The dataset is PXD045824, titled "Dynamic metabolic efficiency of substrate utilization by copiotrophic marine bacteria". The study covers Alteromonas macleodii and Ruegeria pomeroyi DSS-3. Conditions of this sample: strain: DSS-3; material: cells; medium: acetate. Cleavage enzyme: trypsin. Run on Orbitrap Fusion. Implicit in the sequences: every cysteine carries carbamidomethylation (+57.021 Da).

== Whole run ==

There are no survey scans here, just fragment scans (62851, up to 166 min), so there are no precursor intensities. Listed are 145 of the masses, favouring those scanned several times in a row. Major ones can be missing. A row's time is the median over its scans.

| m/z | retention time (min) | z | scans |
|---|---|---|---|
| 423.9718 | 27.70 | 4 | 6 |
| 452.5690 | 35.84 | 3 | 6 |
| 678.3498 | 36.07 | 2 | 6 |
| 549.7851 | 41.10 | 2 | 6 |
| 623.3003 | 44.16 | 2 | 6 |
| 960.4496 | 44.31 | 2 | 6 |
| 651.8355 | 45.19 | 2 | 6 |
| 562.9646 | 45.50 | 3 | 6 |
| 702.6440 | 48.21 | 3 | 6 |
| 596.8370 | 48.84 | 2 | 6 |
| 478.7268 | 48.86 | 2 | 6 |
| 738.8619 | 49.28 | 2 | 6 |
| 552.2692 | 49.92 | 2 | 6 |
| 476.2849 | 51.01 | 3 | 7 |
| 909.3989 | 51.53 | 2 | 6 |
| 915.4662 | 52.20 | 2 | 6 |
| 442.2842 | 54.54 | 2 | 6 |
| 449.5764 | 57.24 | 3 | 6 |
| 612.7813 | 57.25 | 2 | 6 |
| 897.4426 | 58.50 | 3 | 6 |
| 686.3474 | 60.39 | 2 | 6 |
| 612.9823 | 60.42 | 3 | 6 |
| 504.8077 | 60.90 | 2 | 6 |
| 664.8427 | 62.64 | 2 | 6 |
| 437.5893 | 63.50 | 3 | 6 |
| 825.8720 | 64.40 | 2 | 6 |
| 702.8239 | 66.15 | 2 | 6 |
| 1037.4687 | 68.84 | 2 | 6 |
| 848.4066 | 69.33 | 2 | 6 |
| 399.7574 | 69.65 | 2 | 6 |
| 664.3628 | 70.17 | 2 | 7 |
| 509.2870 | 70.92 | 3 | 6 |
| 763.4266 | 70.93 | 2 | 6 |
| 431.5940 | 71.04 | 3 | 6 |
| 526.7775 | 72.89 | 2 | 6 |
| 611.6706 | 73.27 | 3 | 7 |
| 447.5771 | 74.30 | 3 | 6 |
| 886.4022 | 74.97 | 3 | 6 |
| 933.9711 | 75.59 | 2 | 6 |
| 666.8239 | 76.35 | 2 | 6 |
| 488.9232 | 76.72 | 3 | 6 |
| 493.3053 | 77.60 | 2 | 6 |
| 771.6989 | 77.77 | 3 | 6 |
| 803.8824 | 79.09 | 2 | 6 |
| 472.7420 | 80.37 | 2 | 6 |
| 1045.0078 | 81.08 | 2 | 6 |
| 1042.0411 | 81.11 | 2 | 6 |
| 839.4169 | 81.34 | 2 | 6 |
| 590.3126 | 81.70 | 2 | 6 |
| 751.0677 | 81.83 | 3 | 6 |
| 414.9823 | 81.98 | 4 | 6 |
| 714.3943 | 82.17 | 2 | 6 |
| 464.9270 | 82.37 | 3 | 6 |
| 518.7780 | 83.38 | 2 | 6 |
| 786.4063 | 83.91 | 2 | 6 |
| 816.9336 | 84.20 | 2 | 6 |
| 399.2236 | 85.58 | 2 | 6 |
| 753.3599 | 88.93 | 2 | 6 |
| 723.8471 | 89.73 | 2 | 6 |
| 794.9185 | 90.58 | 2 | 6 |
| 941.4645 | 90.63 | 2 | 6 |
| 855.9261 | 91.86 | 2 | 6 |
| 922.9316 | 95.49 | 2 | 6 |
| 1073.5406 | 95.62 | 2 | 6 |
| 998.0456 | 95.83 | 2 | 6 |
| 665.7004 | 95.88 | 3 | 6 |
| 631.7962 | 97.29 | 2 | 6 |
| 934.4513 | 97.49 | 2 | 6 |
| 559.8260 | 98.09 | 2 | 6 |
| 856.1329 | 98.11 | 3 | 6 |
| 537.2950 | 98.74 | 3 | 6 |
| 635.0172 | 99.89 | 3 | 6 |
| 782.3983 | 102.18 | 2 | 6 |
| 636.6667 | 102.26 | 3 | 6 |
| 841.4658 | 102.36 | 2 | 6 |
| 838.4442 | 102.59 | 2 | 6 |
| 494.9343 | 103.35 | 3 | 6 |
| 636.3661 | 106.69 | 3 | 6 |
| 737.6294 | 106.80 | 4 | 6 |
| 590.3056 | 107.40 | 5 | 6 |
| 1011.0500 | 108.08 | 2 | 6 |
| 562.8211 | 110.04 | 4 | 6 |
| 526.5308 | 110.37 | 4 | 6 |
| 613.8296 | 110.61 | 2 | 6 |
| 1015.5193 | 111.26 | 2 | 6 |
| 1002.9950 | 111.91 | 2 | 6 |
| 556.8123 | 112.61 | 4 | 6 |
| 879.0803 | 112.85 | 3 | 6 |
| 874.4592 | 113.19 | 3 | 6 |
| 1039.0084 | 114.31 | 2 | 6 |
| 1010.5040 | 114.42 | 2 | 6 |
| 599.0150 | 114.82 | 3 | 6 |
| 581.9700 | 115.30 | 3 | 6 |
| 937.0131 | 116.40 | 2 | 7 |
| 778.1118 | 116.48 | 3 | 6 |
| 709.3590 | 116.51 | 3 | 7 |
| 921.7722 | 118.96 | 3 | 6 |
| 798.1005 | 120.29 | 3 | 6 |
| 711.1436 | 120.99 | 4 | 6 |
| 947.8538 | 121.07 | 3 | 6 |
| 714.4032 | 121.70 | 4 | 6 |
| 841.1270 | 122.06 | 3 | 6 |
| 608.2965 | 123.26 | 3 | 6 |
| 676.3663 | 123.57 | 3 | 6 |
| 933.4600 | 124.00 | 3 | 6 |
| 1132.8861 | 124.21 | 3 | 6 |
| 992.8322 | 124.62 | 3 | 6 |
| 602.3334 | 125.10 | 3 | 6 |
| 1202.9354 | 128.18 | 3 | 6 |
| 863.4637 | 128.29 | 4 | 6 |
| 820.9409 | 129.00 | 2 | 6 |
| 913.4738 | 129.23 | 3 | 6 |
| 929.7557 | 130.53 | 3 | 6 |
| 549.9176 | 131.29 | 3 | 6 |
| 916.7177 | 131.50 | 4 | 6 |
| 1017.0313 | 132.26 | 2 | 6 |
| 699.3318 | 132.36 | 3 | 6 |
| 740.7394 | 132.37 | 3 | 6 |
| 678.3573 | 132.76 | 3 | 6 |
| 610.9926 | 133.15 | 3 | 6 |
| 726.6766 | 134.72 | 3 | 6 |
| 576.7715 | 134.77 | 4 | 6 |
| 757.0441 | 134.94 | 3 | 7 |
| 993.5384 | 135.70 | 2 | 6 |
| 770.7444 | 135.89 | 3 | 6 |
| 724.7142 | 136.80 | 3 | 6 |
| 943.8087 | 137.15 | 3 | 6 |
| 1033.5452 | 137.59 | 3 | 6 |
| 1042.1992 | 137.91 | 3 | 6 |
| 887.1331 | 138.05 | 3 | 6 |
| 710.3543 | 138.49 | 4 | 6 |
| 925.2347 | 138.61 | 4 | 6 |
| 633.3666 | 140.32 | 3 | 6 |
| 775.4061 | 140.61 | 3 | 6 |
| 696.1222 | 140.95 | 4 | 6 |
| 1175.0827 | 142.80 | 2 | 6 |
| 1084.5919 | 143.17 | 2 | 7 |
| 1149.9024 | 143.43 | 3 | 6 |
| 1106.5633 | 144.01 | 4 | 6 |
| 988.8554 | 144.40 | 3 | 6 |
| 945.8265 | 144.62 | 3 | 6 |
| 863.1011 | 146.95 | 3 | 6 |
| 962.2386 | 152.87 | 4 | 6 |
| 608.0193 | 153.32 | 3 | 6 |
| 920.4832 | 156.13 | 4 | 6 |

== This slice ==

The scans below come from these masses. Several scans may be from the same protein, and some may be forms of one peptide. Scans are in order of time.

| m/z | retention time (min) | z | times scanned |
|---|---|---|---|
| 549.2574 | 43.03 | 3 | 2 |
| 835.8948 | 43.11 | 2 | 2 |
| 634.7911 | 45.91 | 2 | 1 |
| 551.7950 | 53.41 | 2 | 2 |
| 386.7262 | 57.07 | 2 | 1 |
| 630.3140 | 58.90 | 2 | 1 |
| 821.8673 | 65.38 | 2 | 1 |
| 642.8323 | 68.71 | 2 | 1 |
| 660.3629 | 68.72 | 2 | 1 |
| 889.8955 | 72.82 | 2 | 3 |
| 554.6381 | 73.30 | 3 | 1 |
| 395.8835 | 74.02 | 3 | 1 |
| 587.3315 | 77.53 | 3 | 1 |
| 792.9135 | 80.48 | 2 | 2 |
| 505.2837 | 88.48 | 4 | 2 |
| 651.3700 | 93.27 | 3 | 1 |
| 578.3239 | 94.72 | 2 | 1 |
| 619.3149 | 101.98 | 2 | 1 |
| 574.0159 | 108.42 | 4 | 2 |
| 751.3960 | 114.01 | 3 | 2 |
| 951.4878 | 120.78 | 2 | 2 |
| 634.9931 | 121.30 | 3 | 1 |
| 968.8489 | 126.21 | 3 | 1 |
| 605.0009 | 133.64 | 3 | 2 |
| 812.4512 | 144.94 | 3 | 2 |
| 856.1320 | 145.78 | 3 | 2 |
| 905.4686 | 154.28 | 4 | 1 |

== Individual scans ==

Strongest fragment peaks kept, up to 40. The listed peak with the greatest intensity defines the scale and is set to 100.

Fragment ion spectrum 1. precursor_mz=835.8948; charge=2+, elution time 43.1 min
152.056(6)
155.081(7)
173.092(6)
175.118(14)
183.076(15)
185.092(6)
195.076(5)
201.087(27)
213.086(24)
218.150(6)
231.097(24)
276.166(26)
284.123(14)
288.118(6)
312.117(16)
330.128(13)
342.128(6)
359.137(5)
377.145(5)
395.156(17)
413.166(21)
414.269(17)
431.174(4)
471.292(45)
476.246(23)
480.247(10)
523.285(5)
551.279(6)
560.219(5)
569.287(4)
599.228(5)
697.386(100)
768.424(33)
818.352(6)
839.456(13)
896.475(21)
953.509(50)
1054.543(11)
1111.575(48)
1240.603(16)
What each peak is: 155.081 -> internal-GP, 173.092 -> a2, 183.076 -> b2-H2O, 201.087 -> b2, 213.086 -> internal-ET-H2O, 218.150 -> y2, 231.097 -> internal-ET, 284.123 -> internal-PEG, 288.118 -> internal-TEG, 312.117 -> b3-H2O, 330.128 -> b3, 413.166 -> b4-H2O, 414.269 -> y4, 431.174 -> b4, 471.292 -> y5, 480.247 -> internal-PEGPV, 551.279 -> internal-PEGPVA, 560.219 -> b5, 599.228 -> b6-H2O, 697.386 -> y7, 768.424 -> y8, 839.456 -> y9, 896.475 -> y10, 953.509 -> y11, 1054.543 -> y12, 1111.575 -> y13, 1240.603 -> y14
Candidate peptides:
#1 EAETEGTGGAAPEGPVAK (secure)

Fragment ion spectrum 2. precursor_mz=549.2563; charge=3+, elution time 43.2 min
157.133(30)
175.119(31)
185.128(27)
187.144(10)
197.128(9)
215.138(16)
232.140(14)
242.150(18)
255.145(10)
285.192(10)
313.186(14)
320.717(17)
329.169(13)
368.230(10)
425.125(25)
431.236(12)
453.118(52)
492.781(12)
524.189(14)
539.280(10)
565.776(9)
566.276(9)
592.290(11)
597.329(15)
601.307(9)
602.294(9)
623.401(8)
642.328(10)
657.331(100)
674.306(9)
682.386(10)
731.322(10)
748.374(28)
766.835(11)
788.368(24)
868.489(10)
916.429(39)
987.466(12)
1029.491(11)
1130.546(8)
What each peak is: 157.133 -> a2, 175.119 -> y1, 185.128 -> b2, 565.776 -> y11 2+, 566.276 -> y11 2+ 13C, 592.290 -> y5, 674.306 -> y13 2+, 731.322 -> y14 2+, 748.374 -> y7, 766.835 -> y15 2+, 1029.491 -> y10, 1130.546 -> y11
Candidate peptides:
#1 IANGCTSGHGVCGISR (secure)

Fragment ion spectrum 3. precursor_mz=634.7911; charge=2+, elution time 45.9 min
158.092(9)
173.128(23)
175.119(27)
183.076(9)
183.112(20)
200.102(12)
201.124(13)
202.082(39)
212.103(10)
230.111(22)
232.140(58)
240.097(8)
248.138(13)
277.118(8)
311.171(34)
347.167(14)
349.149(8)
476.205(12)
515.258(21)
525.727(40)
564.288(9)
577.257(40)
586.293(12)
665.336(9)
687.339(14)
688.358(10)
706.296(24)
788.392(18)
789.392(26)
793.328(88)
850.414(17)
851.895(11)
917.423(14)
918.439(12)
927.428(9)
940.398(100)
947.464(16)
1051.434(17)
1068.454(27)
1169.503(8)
What each peak is: 158.092 -> y1-NH3, 173.128 -> a2, 175.119 -> y1, 183.112 -> b2-H2O, 201.124 -> b2, 212.103 -> internal-TQ-H2O, 230.111 -> internal-TQ, 232.140 -> y2, 311.171 -> b3-H2O, 347.167 -> y3, 476.205 -> y4, 525.727 -> y9-H2O 2+, 577.257 -> y5, 706.296 -> y6, 793.328 -> y7, 940.398 -> y8, 1051.434 -> y9-NH3, 1068.454 -> y9, 1169.503 -> y10
Candidate peptides:
#1 VTQFSETEDGR (secure)
Likely interfering peptide: SNFETTAGPGER, charge 2, m/z 633.29; its peaks: 202.082 -> b2, 349.149 -> b3, 515.258 -> y5, 586.293 -> y6, 687.339 -> y7, 788.392 -> y8, 917.423 -> y9

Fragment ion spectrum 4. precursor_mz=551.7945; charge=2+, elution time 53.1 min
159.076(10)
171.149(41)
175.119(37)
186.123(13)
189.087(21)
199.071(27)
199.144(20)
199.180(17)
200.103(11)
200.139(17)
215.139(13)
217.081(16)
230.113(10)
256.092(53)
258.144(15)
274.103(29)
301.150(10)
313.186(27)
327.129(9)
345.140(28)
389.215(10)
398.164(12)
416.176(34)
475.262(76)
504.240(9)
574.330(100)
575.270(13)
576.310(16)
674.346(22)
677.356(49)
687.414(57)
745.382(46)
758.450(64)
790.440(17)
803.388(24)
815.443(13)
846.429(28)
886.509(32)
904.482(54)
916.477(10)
What each peak is: 159.076 -> internal-TG, 175.119 -> y1, 189.087 -> a2, 199.071 -> b2-H2O, 200.103 -> internal-GAA, 217.081 -> b2, 230.113 -> internal-TGA, 256.092 -> b3-H2O, 274.103 -> b3, 301.150 -> internal-TGAA, 327.129 -> b4-H2O, 345.140 -> b4, 398.164 -> b5-H2O, 416.176 -> b5, 475.262 -> y5, 574.330 -> y6, 687.414 -> y7, 758.450 -> y8, 886.509 -> y10
Candidate peptides:
#1 DTGAAIVGATAR (secure)
Likely interfering peptide: VVNITSQSVR, charge 2, m/z 551.81; its peaks: 199.144 -> b2, 313.186 -> b3, 576.310 -> y5, 677.356 -> y6, 790.440 -> y7, 904.482 -> y8

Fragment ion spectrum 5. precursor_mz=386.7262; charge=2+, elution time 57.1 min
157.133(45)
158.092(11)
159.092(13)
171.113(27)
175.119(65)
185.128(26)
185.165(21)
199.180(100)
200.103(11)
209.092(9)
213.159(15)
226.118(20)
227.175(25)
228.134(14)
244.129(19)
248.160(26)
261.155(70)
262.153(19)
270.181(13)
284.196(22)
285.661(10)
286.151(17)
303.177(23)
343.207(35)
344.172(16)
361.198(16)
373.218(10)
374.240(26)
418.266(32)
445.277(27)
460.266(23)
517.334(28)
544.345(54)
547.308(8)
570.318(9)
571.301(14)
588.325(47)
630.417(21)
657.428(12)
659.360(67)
What each peak is: 157.133 -> a2, 158.092 -> y1-NH3, 175.119 -> y1, 185.128 -> b2, 285.661 -> y5-H2O 2+, 286.151 -> y3-NH3, 303.177 -> y3, 588.325 -> y5, 659.360 -> y6
Candidate peptides:
#1 LAERGAR (uncertain)

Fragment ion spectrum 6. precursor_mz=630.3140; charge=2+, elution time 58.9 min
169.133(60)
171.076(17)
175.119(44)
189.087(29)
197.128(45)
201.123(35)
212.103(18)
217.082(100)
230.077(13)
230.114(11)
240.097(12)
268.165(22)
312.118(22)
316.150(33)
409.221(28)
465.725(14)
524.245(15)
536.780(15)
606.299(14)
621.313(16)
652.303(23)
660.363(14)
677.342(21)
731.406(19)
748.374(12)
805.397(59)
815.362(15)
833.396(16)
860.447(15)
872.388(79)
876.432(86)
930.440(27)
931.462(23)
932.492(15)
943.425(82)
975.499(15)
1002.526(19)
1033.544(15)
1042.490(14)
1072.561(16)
What each peak is: 175.119 -> y1, 230.114 -> a2, 240.097 -> b2-H2O, 312.118 -> b3-NH3, 621.313 -> prec-H2O 2+, 660.363 -> y6, 731.406 -> y7, 860.447 -> y8, 1002.526 -> y10
Candidate peptides:
#1 QEAAEAAEATLR (probable)
Likely interfering peptide: TDVAGYQDYAR, charge 2, m/z 629.79; its peaks: 217.082 -> b2, 316.150 -> b3, 409.221 -> y3, 524.245 -> y4, 652.303 -> y5, 815.362 -> y6, 872.388 -> y7, 943.425 -> y8, 1042.490 -> y9

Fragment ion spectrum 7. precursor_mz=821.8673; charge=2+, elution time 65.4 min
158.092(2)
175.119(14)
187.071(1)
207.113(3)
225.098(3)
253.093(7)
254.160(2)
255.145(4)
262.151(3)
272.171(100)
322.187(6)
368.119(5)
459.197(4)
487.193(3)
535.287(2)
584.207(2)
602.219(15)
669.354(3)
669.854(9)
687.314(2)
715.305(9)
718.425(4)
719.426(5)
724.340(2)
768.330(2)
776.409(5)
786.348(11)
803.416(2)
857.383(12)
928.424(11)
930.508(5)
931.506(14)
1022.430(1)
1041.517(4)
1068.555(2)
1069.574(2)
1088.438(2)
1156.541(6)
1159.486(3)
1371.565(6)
What each peak is: 158.092 -> y1-NH3, 175.119 -> y1, 207.113 -> a2, 225.098 -> internal-DH-CO, 253.093 -> internal-DH, 254.160 -> y2-H2O, 255.145 -> y2-NH3, 272.171 -> y2, 368.119 -> internal-DHD, 459.197 -> a4, 487.193 -> b4, 584.207 -> b5-H2O, 602.219 -> b5, 687.314 -> a6, 715.305 -> b6, 768.330 -> b7-H2O, 786.348 -> b7, 857.383 -> b8, 928.424 -> b9, 1041.517 -> y10, 1088.438 -> b10, 1156.541 -> y11, 1159.486 -> b11, 1371.565 -> b13
Candidate peptides:
#1 SFDHDLAAACAPDPR (secure)

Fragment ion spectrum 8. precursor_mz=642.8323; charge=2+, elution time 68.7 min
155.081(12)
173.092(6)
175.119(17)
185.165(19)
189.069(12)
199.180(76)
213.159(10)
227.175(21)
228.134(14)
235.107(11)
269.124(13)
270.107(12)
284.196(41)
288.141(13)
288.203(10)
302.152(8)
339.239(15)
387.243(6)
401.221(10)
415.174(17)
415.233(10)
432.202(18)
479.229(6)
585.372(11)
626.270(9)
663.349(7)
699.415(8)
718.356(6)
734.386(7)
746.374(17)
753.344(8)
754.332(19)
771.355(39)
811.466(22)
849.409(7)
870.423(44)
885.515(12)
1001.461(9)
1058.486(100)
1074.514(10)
What each peak is: 175.119 -> y1, 189.069 -> internal-GM, 199.180 -> a2, 227.175 -> b2, 228.134 -> internal-VQ, 284.196 -> b3, 302.152 -> internal-IGM, 387.243 -> a4, 401.221 -> internal-IGMV, 415.174 -> y3-NH3, 415.233 -> b4, 432.202 -> y3, 626.270 -> y5-NH3, 754.332 -> y6-NH3, 771.355 -> y6, 870.423 -> y7, 1001.461 -> y8, 1058.486 -> y9
Candidate peptides:
#1 LIGMVQPNPCR (secure)

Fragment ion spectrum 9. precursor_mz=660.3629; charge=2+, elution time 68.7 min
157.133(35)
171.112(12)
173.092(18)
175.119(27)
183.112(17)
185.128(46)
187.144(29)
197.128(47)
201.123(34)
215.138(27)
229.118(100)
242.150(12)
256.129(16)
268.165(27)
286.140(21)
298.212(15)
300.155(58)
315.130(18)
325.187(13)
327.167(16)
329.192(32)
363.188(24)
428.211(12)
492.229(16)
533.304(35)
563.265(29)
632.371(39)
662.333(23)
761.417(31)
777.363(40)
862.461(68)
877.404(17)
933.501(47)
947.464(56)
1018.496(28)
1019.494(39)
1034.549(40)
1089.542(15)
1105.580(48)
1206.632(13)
What each peak is: 175.119 -> y1, 187.144 -> a2, 197.128 -> b2-H2O, 215.138 -> b2, 268.165 -> b3-H2O, 533.304 -> y5, 632.371 -> y6, 761.417 -> y7, 862.461 -> y8, 933.501 -> y9, 1034.549 -> y10, 1105.580 -> y11, 1206.632 -> y12
Candidate peptides:
#1 LTATATEVSLTGR (secure)

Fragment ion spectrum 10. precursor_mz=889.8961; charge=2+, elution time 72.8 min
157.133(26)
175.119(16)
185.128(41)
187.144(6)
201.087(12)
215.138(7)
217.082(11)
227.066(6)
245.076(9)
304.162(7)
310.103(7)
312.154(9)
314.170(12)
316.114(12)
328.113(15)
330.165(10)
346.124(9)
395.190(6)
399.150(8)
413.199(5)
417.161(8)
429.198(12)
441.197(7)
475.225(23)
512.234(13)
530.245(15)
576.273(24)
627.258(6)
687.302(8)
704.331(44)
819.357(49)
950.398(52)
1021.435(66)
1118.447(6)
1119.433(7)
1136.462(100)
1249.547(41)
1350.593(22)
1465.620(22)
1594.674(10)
What each peak is: 157.133 -> a2, 175.119 -> y1, 185.128 -> b2, 187.144 -> internal-TL-CO, 201.087 -> internal-AE, 215.138 -> internal-TL, 217.082 -> internal-DT, 227.066 -> internal-ED-H2O, 245.076 -> internal-ED, 304.162 -> y2, 312.154 -> internal-DTL-H2O, 314.170 -> b3, 316.114 -> internal-AED, 328.113 -> internal-EDT-H2O, 330.165 -> internal-DTL, 346.124 -> internal-EDT, 417.161 -> internal-AEDT, 429.198 -> b4, 475.225 -> y4, 512.234 -> b5-H2O, 530.245 -> b5, 576.273 -> y5, 687.302 -> y6-NH3, 704.331 -> y6, 819.357 -> y7, 950.398 -> y8, 1021.435 -> y9, 1118.447 -> y10-H2O, 1119.433 -> y10-NH3, 1136.462 -> y10, 1249.547 -> y11, 1350.593 -> y12, 1465.620 -> y13, 1594.674 -> y14
Candidate peptides:
#1 LAEDTLDAMDQTGNER (secure)

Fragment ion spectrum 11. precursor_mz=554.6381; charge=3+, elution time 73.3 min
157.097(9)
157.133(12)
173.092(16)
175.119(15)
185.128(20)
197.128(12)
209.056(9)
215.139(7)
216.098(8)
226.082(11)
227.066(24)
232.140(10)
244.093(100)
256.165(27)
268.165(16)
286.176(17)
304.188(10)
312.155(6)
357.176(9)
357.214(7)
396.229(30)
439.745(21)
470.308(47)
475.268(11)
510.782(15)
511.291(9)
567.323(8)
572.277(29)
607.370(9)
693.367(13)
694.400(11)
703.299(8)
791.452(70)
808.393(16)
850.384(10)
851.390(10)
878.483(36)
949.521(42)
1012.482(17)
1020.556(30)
What each peak is: 157.133 -> internal-AL-CO, 173.092 -> internal-TA, 175.119 -> y1, 185.128 -> internal-AL, 197.128 -> internal-PV, 215.139 -> internal-LT, 216.098 -> a2, 226.082 -> b2-H2O, 227.066 -> b2-NH3, 244.093 -> b2, 256.165 -> internal-ALA, 268.165 -> internal-LTA-H2O, 286.176 -> internal-LTA, 304.188 -> y5 2+, 357.176 -> b3, 357.214 -> internal-TALA, 396.229 -> y7 2+, 439.745 -> y8 2+, 470.308 -> y4, 475.268 -> y9 2+, 510.782 -> y10 2+, 567.323 -> y11 2+, 607.370 -> y5, 694.400 -> y6, 791.452 -> y7, 878.483 -> y8, 949.521 -> y9, 1020.556 -> y10
Candidate peptides:
#1 DQLTALAASPSHPVVR (secure)

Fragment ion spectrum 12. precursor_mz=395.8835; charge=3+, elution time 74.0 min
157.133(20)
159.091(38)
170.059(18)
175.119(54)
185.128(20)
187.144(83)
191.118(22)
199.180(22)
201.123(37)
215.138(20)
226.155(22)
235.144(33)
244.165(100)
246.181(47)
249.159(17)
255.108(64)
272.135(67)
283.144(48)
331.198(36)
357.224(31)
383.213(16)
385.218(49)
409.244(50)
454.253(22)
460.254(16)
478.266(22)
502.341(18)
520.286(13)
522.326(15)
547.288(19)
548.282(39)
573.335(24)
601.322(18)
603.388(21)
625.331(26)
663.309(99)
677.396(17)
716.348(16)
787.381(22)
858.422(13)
What each peak is: 175.119 -> y1, 187.144 -> a2, 215.138 -> b2, 383.213 -> y3, 454.253 -> y4, 601.322 -> y5, 716.348 -> y6, 787.381 -> y7, 858.422 -> y8
Candidate peptides:
#1 TLLAADFAHAR (secure)
Likely interfering peptide: DRLYDIYVK, charge 3, m/z 395.55; its peaks: 246.181 -> y2, 272.135 -> b2, 385.218 -> b3, 409.244 -> y3, 522.326 -> y4, 548.282 -> b4, 663.309 -> b5

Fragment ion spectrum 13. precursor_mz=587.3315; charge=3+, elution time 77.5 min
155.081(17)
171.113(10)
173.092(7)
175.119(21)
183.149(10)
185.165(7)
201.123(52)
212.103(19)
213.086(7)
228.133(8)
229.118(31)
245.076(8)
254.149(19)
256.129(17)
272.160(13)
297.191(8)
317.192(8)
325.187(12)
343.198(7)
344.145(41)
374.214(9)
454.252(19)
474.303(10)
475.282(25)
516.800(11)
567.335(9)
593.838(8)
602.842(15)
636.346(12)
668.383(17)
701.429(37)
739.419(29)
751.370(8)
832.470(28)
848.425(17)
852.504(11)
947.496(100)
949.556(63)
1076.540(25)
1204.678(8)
What each peak is: 155.081 -> internal-PG, 171.113 -> b2, 173.092 -> internal-TA, 175.119 -> y1, 212.103 -> internal-NP, 254.149 -> b3-H2O, 256.129 -> internal-PGT, 272.160 -> b3, 317.192 -> y3, 325.187 -> b4-H2O, 343.198 -> b4, 454.252 -> y4, 475.282 -> y9 2+, 516.800 -> y10-H2O 2+, 567.335 -> y5, 593.838 -> y12-H2O 2+, 602.842 -> y12 2+, 668.383 -> y6, 739.419 -> y7, 852.504 -> y8, 949.556 -> y9, 1204.678 -> y12
Candidate peptides:
#1 LGTAVNPGTPLATIHAAR (secure)
Likely interfering peptide: VLEDPGVEAPDYVAQR, charge 3, m/z 586.63; its peaks: 374.214 -> y3, 636.346 -> y5, 751.370 -> y6, 848.425 -> y7

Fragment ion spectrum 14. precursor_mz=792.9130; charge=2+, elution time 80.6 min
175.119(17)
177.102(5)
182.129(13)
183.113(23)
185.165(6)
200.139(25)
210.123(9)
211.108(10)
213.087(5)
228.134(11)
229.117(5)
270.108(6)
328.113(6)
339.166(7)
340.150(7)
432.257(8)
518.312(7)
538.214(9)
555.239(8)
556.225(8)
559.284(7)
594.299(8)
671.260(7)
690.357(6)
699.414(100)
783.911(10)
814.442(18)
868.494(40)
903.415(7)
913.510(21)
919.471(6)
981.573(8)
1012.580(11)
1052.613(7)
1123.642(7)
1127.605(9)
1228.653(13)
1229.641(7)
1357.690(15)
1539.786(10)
What each peak is: 175.119 -> y1, 200.139 -> a2, 210.123 -> b2-H2O, 211.108 -> b2-NH3, 213.087 -> internal-DP, 228.134 -> b2, 229.117 -> internal-VE, 339.166 -> b3-H2O, 340.150 -> b3-NH3, 432.257 -> y4, 555.239 -> b5-H2O, 556.225 -> b5-NH3, 699.414 -> y7, 783.911 -> prec-H2O 2+, 814.442 -> y8, 913.510 -> y9, 1012.580 -> y10, 1127.605 -> y11, 1228.653 -> y12, 1357.690 -> y13
Candidate peptides:
#1 QVETDVVDPAVGLSR (secure)

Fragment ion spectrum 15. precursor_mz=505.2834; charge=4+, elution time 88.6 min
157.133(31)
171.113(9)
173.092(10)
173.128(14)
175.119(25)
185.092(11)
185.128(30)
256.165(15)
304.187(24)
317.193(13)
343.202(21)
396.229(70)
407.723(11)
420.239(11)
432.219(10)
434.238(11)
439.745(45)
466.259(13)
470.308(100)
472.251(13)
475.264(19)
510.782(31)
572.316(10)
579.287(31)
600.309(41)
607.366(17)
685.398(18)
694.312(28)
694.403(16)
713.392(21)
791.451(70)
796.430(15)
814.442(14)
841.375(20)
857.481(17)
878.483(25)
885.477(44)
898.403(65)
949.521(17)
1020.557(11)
Compared with scan 11, the neutral mass is about 356.21 Da heavier. Recurring here: that scan's y7, y7 2+, y8, y8 2+, y9, y9 2+, y10 and y10 2+. Shifted by that mass: that scan's b2 to 600.309 (b5 here), b3 to 713.392 (b6 here).
What each peak is: 157.133 -> internal-AL-CO, 173.092 -> internal-TA, 173.128 -> a2, 175.119 -> y1, 185.092 -> internal-SP, 185.128 -> internal-AL, 256.165 -> internal-ALA, 304.187 -> y5 2+, 396.229 -> y7 2+, 407.723 -> b7 2+, 434.238 -> b8-H2O 2+, 439.745 -> y8 2+, 466.259 -> y9-H2O 2+, 470.308 -> y4, 472.251 -> b4, 475.264 -> y9 2+, 510.782 -> y10 2+, 572.316 -> a5, 600.309 -> b5, 607.366 -> y5, 685.398 -> a6, 694.403 -> y6, 713.392 -> b6, 791.451 -> y7, 796.430 -> b7-H2O, 814.442 -> b7, 857.481 -> a8, 878.483 -> y8, 885.477 -> b8, 949.521 -> y9, 1020.557 -> y10
Candidate peptides:
#1 SIRDQLTALAASPSHPVVR (secure)
Likely interfering peptide: IGFDFDAAR, charge 2, m/z 506.25; its peaks: 171.113 -> b2, 317.193 -> y3, 432.219 -> y4, 579.287 -> y5, 694.312 -> y6, 898.403 -> y8

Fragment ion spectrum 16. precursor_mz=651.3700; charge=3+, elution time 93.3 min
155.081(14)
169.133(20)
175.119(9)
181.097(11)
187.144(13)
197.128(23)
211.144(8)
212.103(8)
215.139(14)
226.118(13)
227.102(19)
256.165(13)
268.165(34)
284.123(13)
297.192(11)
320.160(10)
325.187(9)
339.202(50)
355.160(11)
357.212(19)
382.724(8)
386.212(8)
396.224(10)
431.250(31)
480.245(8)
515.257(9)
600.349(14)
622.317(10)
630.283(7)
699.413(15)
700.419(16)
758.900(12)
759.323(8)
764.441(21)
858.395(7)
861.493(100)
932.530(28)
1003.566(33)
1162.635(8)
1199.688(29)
What each peak is: 155.081 -> internal-GP, 169.133 -> internal-PV-CO, 175.119 -> y1, 187.144 -> internal-IT-CO, 197.128 -> internal-PV, 211.144 -> internal-PL, 215.139 -> internal-IT, 227.102 -> internal-PE, 256.165 -> b3, 268.165 -> internal-IGP, 284.123 -> internal-GPE, 339.202 -> b4-H2O, 357.212 -> b4, 382.724 -> y6 2+, 431.250 -> y7 2+, 600.349 -> y11 2+, 764.441 -> y6, 861.493 -> y7, 932.530 -> y8, 1003.566 -> y9, 1199.688 -> y11
Candidate peptides:
#1 AAITIGPEPVAAPPLIHER (probable)

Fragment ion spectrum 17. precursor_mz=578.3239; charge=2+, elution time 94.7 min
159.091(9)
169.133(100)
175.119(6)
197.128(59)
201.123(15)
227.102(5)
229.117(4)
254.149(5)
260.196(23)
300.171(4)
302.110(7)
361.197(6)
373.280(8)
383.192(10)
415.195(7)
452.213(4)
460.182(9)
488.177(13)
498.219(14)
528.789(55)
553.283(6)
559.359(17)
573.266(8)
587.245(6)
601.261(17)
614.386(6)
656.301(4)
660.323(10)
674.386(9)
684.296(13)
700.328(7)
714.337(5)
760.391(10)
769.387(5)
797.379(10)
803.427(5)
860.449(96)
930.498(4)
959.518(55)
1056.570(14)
What each peak is: 159.091 -> immonium W, 169.133 -> a2, 197.128 -> b2, 254.149 -> internal-PVG, 260.196 -> y2, 300.171 -> internal-WI, 302.110 -> internal-DW, 373.280 -> y3, 383.192 -> internal-PVGE, 415.195 -> internal-DWI, 488.177 -> internal-GEDW, 498.219 -> internal-PVGED, 528.789 -> y9 2+, 559.359 -> y4, 674.386 -> y5, 684.296 -> internal-PVGEDW, 803.427 -> y6, 860.449 -> y7, 959.518 -> y8, 1056.570 -> y9
Candidate peptides:
#1 VPVGEDWIIK (secure)

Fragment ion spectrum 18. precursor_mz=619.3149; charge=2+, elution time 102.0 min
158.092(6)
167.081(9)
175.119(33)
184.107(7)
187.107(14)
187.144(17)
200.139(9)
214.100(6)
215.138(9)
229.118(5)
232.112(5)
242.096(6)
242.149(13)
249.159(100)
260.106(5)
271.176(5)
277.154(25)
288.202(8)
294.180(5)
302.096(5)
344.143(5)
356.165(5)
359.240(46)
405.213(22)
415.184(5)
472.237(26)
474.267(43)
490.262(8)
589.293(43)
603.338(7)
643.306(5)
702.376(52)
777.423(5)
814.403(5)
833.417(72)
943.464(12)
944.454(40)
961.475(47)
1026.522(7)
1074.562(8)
What each peak is: 158.092 -> y1-NH3, 175.119 -> y1, 229.118 -> internal-LD, 232.112 -> internal-QM-CO, 242.149 -> internal-LQ, 249.159 -> a2, 260.106 -> internal-QM, 271.176 -> y2-NH3, 277.154 -> b2, 288.202 -> y2, 302.096 -> internal-DDA, 344.143 -> internal-LDD, 359.240 -> y3, 405.213 -> b3, 415.184 -> internal-LDDA, 472.237 -> y8-H2O 2+, 474.267 -> y4, 589.293 -> y5, 702.376 -> y6, 833.417 -> y7, 943.464 -> y8-H2O, 944.454 -> y8-NH3, 961.475 -> y8, 1074.562 -> y9
Candidate peptides:
#1 YLQMLDDALR (secure)

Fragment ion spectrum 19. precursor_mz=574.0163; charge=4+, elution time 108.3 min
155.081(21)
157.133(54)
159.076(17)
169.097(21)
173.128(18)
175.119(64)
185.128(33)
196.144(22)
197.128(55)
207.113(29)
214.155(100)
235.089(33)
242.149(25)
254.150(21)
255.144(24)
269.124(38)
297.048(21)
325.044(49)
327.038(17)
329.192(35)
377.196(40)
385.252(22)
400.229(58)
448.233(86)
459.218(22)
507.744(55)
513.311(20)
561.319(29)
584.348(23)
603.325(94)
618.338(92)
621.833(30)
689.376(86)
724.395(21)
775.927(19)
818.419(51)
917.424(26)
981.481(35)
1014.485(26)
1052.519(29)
What each peak is: no assignments
Candidate peptides: no peptide assigned

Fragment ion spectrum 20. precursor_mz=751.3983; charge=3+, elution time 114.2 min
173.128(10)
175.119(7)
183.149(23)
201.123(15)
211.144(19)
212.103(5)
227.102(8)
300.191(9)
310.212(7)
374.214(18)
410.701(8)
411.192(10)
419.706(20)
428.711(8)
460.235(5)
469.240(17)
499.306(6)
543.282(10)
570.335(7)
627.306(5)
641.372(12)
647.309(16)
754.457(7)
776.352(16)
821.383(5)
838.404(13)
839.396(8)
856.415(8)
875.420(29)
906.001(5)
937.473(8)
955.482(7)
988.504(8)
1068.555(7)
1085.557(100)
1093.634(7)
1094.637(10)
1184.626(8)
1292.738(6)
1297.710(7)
What each peak is: 175.119 -> y1, 183.149 -> internal-PI-CO, 211.144 -> internal-PI, 310.212 -> internal-LVP, 374.214 -> y3, 543.282 -> y10 2+, 627.306 -> b7, 647.309 -> y6, 776.352 -> y7, 838.404 -> b9-H2O, 839.396 -> b9-NH3, 856.415 -> b9, 875.420 -> y8, 937.473 -> b10-H2O, 955.482 -> b10, 988.504 -> y9, 1085.557 -> y10, 1184.626 -> y11, 1297.710 -> y12
Candidate peptides:
#1 QALDAGAQTVLVPIVESADQAR (secure)
Likely interfering peptide: SLVITDSIQPTPEILAAPNIR, charge 3, m/z 750.09; its peaks: 201.123 -> b2, 300.191 -> b3, 570.335 -> y5, 641.372 -> y6, 754.457 -> y7, 1093.634 -> y10

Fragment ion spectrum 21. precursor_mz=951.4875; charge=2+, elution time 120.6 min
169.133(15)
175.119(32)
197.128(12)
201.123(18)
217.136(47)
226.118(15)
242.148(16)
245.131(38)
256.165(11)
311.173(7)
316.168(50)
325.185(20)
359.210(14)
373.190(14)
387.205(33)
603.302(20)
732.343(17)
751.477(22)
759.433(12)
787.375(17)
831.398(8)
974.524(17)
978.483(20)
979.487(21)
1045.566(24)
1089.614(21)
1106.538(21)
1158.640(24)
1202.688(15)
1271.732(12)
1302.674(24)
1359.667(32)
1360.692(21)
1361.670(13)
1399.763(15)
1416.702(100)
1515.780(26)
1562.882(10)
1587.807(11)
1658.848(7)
What each peak is: 169.133 -> internal-PV-CO, 175.119 -> y1, 197.128 -> internal-PV, 217.136 -> a2, 242.148 -> internal-AAV, 245.131 -> b2, 256.165 -> internal-IAA, 311.173 -> internal-VGGP, 316.168 -> b3, 325.185 -> internal-PVQ, 359.210 -> a4, 387.205 -> b4, 603.302 -> y4, 732.343 -> y5, 831.398 -> y6, 978.483 -> y7, 979.487 -> y7 13C, 1106.538 -> y8, 1302.674 -> y10, 1359.667 -> y11, 1416.702 -> y12, 1515.780 -> y13
Candidate peptides:
#1 MIAAVGGPVQFVENWQR (secure)

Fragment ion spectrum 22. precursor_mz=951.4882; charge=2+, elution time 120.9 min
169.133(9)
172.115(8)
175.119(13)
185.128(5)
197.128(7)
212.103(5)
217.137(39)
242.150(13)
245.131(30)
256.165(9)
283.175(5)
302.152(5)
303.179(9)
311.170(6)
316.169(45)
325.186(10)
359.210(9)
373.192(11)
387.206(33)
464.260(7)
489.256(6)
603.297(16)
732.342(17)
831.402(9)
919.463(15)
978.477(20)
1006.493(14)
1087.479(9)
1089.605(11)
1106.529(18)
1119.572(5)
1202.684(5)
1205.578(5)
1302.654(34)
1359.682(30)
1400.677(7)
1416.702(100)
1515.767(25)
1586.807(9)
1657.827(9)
The same precursor as scan 21 and at about the same time. Recurring here: scan 21's y5, y6, y7, y8, y10, y11, y12 and y13.
What each peak is: 169.133 -> internal-PV-CO, 175.119 -> y1, 185.128 -> internal-IA, 197.128 -> internal-PV, 212.103 -> internal-GGP, 217.137 -> a2, 242.150 -> internal-AAV, 245.131 -> b2, 256.165 -> internal-IAA, 303.179 -> y2, 311.170 -> internal-VGGP, 316.169 -> b3, 325.186 -> internal-PVQ, 359.210 -> a4, 387.206 -> b4, 489.256 -> y3, 603.297 -> y4, 732.342 -> y5, 831.402 -> y6, 978.477 -> y7, 1106.529 -> y8, 1302.654 -> y10, 1359.682 -> y11, 1416.702 -> y12, 1515.767 -> y13, 1586.807 -> y14
Candidate peptides:
#1 MIAAVGGPVQFVENWQR (secure)
Likely interfering peptide: DARPDEGFAQIDGDTFLSPGSVDAAFR, charge 3, m/z 952.11; its peaks: 464.260 -> y4, 919.463 -> y9, 1006.493 -> y10, 1087.479 -> b10, 1119.572 -> y11

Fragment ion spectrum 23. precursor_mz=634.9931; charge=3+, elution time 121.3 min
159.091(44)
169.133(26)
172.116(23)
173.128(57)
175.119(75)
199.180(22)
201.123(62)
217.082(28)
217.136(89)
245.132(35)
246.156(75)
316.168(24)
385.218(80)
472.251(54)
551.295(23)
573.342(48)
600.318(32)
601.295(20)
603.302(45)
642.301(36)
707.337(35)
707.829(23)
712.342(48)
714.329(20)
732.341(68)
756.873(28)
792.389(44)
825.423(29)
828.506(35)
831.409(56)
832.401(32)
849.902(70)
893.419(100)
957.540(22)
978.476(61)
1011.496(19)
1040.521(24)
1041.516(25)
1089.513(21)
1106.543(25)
What each peak is: 159.091 -> immonium W, 175.119 -> y1, 217.136 -> a2, 245.132 -> b2, 316.168 -> b3, 600.318 -> b7, 603.302 -> y4, 714.329 -> y5-H2O, 732.341 -> y5, 831.409 -> y6, 978.476 -> y7, 1089.513 -> y8-NH3, 1106.543 -> y8
Candidate peptides:
#1 MIAAVGGPVQFVENWQR picked at isotope +1 (secure)

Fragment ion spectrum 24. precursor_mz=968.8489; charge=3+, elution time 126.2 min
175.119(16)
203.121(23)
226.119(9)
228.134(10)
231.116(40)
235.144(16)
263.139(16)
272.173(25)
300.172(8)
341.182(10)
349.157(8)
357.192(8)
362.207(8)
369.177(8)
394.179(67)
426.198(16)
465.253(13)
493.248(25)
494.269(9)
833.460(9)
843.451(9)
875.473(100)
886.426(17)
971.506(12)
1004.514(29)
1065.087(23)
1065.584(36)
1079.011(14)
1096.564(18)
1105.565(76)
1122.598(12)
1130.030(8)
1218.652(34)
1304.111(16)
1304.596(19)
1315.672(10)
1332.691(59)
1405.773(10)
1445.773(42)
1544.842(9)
What each peak is: no assignments
Candidate peptides: unassigned
Some peaks fit a peptide that may have been co-isolated: MVYVLNLTEPNGLFTAR, charge 2, m/z 969.51; its peaks: 175.119 -> y1, 231.116 -> b2, 394.179 -> b3, 493.248 -> b4, 494.269 -> y4, 833.460 -> b7, 875.473 -> y8, 1004.514 -> y9, 1105.565 -> y10, 1218.652 -> y11, 1332.691 -> y12, 1445.773 -> y13, 1544.842 -> y14

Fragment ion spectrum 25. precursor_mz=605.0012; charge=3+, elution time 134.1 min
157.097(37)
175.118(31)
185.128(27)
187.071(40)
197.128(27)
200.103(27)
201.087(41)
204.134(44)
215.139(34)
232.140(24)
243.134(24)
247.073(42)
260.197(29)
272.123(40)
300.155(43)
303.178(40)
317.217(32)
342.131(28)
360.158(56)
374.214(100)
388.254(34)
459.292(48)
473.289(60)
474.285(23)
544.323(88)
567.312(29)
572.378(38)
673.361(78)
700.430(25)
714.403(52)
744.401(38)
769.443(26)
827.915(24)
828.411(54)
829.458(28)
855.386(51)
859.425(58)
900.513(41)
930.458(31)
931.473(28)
What each peak is: no assignments
Candidate peptides: no reliable match
Some peaks fit a peptide that may have been co-isolated: ITVDGVIALADAEAVAAGR, charge 3, m/z 604.67; its peaks: 175.118 -> y1, 215.139 -> b2, 232.140 -> y2, 303.178 -> y3, 374.214 -> y4, 544.323 -> y6, 673.361 -> y7, 744.401 -> y8, 769.443 -> b8, 859.425 -> y9, 930.458 -> y10

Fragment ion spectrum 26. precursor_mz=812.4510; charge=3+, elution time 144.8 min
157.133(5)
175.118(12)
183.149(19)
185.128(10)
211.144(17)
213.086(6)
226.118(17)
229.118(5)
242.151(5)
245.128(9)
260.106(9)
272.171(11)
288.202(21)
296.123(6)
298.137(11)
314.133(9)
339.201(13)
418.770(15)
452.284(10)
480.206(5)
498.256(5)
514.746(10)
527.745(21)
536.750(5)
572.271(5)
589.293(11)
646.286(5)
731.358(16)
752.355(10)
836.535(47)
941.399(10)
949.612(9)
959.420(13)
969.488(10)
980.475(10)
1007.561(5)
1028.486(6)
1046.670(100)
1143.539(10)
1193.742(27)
What each peak is: 157.133 -> internal-LA-CO, 175.118 -> y1, 183.149 -> internal-LP-CO, 185.128 -> internal-LA, 211.144 -> internal-LP, 213.086 -> internal-PD, 226.118 -> internal-PGA, 229.118 -> internal-DL, 242.151 -> internal-GAL, 245.128 -> internal-FP, 260.106 -> b2, 272.171 -> y2, 296.123 -> internal-PDT-H2O, 314.133 -> internal-PDT, 339.201 -> internal-LPGA, 418.770 -> y8 2+, 452.284 -> internal-PGALL, 498.256 -> internal-PDTLA, 646.286 -> b6, 836.535 -> y8, 941.399 -> b9-H2O, 949.612 -> y9, 959.420 -> b9, 1046.670 -> y10, 1143.539 -> b11, 1193.742 -> y11
Candidate peptides:
#1 MQSADLPDTLAVFPLPGALLLPR (probable)

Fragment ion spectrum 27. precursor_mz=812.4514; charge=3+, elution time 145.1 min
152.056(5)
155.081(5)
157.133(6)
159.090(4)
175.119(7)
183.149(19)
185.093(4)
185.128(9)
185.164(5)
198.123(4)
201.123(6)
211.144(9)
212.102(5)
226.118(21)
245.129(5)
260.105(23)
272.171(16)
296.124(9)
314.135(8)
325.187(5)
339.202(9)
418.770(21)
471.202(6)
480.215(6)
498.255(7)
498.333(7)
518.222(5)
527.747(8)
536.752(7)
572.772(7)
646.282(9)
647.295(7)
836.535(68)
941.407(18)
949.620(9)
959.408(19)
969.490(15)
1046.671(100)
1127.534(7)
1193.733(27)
Same precursor as scan 26 and at about the same time. Recurring here: that scan's b9, y1, y2, y8, y8 2+, y9, y10 and y11.
What each peak is: 155.081 -> internal-PG, 157.133 -> internal-LA-CO, 175.119 -> y1, 183.149 -> internal-LP-CO, 185.128 -> internal-LA, 211.144 -> internal-LP, 226.118 -> internal-PGA, 245.129 -> internal-FP, 260.105 -> b2, 272.171 -> y2, 296.124 -> internal-PDT-H2O, 314.135 -> internal-PDT, 339.202 -> internal-LPGA, 418.770 -> y8 2+, 498.255 -> internal-PDTLA, 498.333 -> y4, 646.282 -> b6, 836.535 -> y8, 941.407 -> b9-H2O, 949.620 -> y9, 959.408 -> b9, 1046.671 -> y10, 1193.733 -> y11
Candidate peptides:
#1 MQSADLPDTLAVFPLPGALLLPR (probable)

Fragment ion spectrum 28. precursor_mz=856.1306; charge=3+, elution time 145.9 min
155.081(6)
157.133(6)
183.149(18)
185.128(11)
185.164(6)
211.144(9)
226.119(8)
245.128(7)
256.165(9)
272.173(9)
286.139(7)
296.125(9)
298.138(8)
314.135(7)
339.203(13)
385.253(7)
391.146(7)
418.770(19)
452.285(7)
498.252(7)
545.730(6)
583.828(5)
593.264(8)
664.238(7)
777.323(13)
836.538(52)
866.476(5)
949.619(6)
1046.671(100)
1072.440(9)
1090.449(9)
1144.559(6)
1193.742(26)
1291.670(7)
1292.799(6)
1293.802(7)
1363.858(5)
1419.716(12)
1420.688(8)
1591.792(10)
Relative to scan 27, this peptide measures about 131.04 Da heavier. Recurring here: scan 27's y2, y8, y8 2+, y9, y10 and y11. Moved by the same mass: scan 27's b2 to 391.146 (b3 here), b6 to 777.323 (b7 here), b9 to 1090.449 (b10 here).
What each peak is: 155.081 -> internal-PG, 157.133 -> internal-LA-CO, 183.149 -> internal-LP-CO, 185.128 -> internal-LA, 211.144 -> internal-LP, 226.119 -> internal-PGA, 245.128 -> internal-FP, 272.173 -> y2, 296.125 -> internal-PDT-H2O, 314.135 -> internal-PDT, 339.203 -> internal-LPGA, 385.253 -> y3, 391.146 -> b3, 418.770 -> y8 2+, 452.285 -> internal-PGALL, 498.252 -> internal-PDTLA, 664.238 -> b6, 777.323 -> b7, 836.538 -> y8, 949.619 -> y9, 1046.671 -> y10, 1072.440 -> b10-H2O, 1090.449 -> b10, 1193.742 -> y11, 1292.799 -> y12, 1293.802 -> y12 13C, 1363.858 -> y13
Candidate peptides:
#1 MMQSADLPDTLAVFPLPGALLLPR (secure)

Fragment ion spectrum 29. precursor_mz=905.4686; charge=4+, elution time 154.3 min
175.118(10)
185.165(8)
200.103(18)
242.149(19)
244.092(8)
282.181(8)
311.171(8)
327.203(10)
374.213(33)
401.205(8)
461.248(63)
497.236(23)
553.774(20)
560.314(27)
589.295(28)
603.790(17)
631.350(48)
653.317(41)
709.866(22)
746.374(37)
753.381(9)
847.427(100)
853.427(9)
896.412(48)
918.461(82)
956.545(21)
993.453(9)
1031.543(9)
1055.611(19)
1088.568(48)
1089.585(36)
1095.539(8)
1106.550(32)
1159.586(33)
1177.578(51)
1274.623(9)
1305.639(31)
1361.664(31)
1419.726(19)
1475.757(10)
What each peak is: 175.118 -> y1, 185.165 -> a2, 200.103 -> internal-AQ, 242.149 -> internal-QL, 244.092 -> internal-DAG, 282.181 -> internal-PLA, 327.203 -> internal-LGGV, 374.213 -> y4, 401.205 -> internal-LSAE, 461.248 -> y5, 497.236 -> b10 2+, 553.774 -> b11 2+, 560.314 -> y6, 589.295 -> b12 2+, 631.350 -> y7, 653.317 -> b13 2+, 709.866 -> b14 2+, 746.374 -> y8, 753.381 -> b15 2+, 847.427 -> y9, 853.427 -> b17 2+, 896.412 -> b9, 918.461 -> y10, 993.453 -> b10, 1031.543 -> y11, 1088.568 -> y12, 1106.550 -> b11, 1159.586 -> y13, 1177.578 -> b12, 1274.623 -> y14, 1305.639 -> b13, 1361.664 -> y15, 1419.726 -> y30 2+
Candidate peptides:
#1 VLTSGHADDPLAQLSAELGGVLLSDAGLATDAVSGAAR (secure)

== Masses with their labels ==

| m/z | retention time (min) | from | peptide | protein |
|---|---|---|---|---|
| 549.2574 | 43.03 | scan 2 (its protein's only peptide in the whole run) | IANGCTSGHGVCGISR | YeeE/YedE family protein (Q5LUM4) (rests on one peptide) |
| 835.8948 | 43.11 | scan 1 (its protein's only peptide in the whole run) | EAETEGTGGAAPEGPVAK | Uncharacterized protein (Q5LQB3) (rests on one peptide) |
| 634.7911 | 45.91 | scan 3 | VTQFSETEDGR | ATP-dependent protease La domain protein (Q5LMZ0) |
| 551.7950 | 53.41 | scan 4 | DTGAAIVGATAR | deoA |
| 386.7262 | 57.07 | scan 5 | LAERGAR (uncertain) | Uncharacterized protein (Q5LRU7), if the peptide is right |
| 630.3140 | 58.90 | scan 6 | QEAAEAAEATLR | deoA |
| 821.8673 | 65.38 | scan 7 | SFDHDLAAACAPDPR | ATP-dependent protease La domain protein (Q5LMZ0) |
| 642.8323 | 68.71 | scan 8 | LIGMVQPNPCR | ATP-dependent protease La domain protein (Q5LMZ0) |
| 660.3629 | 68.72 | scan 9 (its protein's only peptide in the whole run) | LTATATEVSLTGR | paaD (rests on one peptide) |
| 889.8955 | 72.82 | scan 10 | LAEDTLDAMDQTGNER | Uncharacterized protein (Q5LRU7) |
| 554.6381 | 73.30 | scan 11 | DQLTALAASPSHPVVR | Hydroxypyruvate/pyruvate aldolase (Q5LM78) |
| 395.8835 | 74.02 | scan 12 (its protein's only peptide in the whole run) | TLLAADFAHAR | Uncharacterized protein (Q5LM50) (rests on one peptide) |
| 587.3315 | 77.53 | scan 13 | LGTAVNPGTPLATIHAAR | deoA |
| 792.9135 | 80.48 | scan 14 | QVETDVVDPAVGLSR | deoA |
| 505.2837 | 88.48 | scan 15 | SIRDQLTALAASPSHPVVR | Hydroxypyruvate/pyruvate aldolase (Q5LM78) |
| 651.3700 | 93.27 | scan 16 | AAITIGPEPVAAPPLIHER | deoA |
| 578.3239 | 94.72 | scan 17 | VPVGEDWIIK | Hydroxypyruvate/pyruvate aldolase (Q5LM78) |
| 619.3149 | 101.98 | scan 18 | YLQMLDDALR | ATP-dependent protease La domain protein (Q5LMZ0) |
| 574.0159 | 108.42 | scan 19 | unassigned | - |
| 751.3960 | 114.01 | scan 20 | QALDAGAQTVLVPIVESADQAR | Hydroxypyruvate/pyruvate aldolase (Q5LM78) |
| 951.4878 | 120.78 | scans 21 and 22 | MIAAVGGPVQFVENWQR | deoA |
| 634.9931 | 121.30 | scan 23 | MIAAVGGPVQFVENWQR picked at isotope +1 | deoA |
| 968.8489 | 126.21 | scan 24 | unassigned | - |
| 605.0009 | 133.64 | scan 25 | unassigned | - |
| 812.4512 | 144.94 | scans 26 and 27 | MQSADLPDTLAVFPLPGALLLPR | ATP-dependent protease La domain protein (Q5LMZ0) |
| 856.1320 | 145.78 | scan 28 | MMQSADLPDTLAVFPLPGALLLPR | ATP-dependent protease La domain protein (Q5LMZ0) |
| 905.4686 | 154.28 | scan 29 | VLTSGHADDPLAQLSAELGGVLLSDAGLATDAVSGAAR | deoA |

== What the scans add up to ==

- Scans 3, 7, 8, 18, 26, 27 and 28: 6 peptides of ATP-dependent protease La domain protein (SPO3422, Q5LMZ0). These scans cover residues 1-24, 36-45, 50-60, 75-85 and 117-131 of its 214 residues.
- Scans 4, 6, 13, 14, 16, 21, 22, 23 and 29: 7 peptides of Thymidine phosphorylase (deoA, Q5LPB9). These scans cover residues 144-155, 258-295, 312-328, 367-381 and 385-433 of its 436 residues.
- Scans 11, 15, 17 and 20: 4 peptides of Hydroxypyruvate/pyruvate aldolase (SPO3686, Q5LM78). These scans cover residues 55-105 of its 256 residues.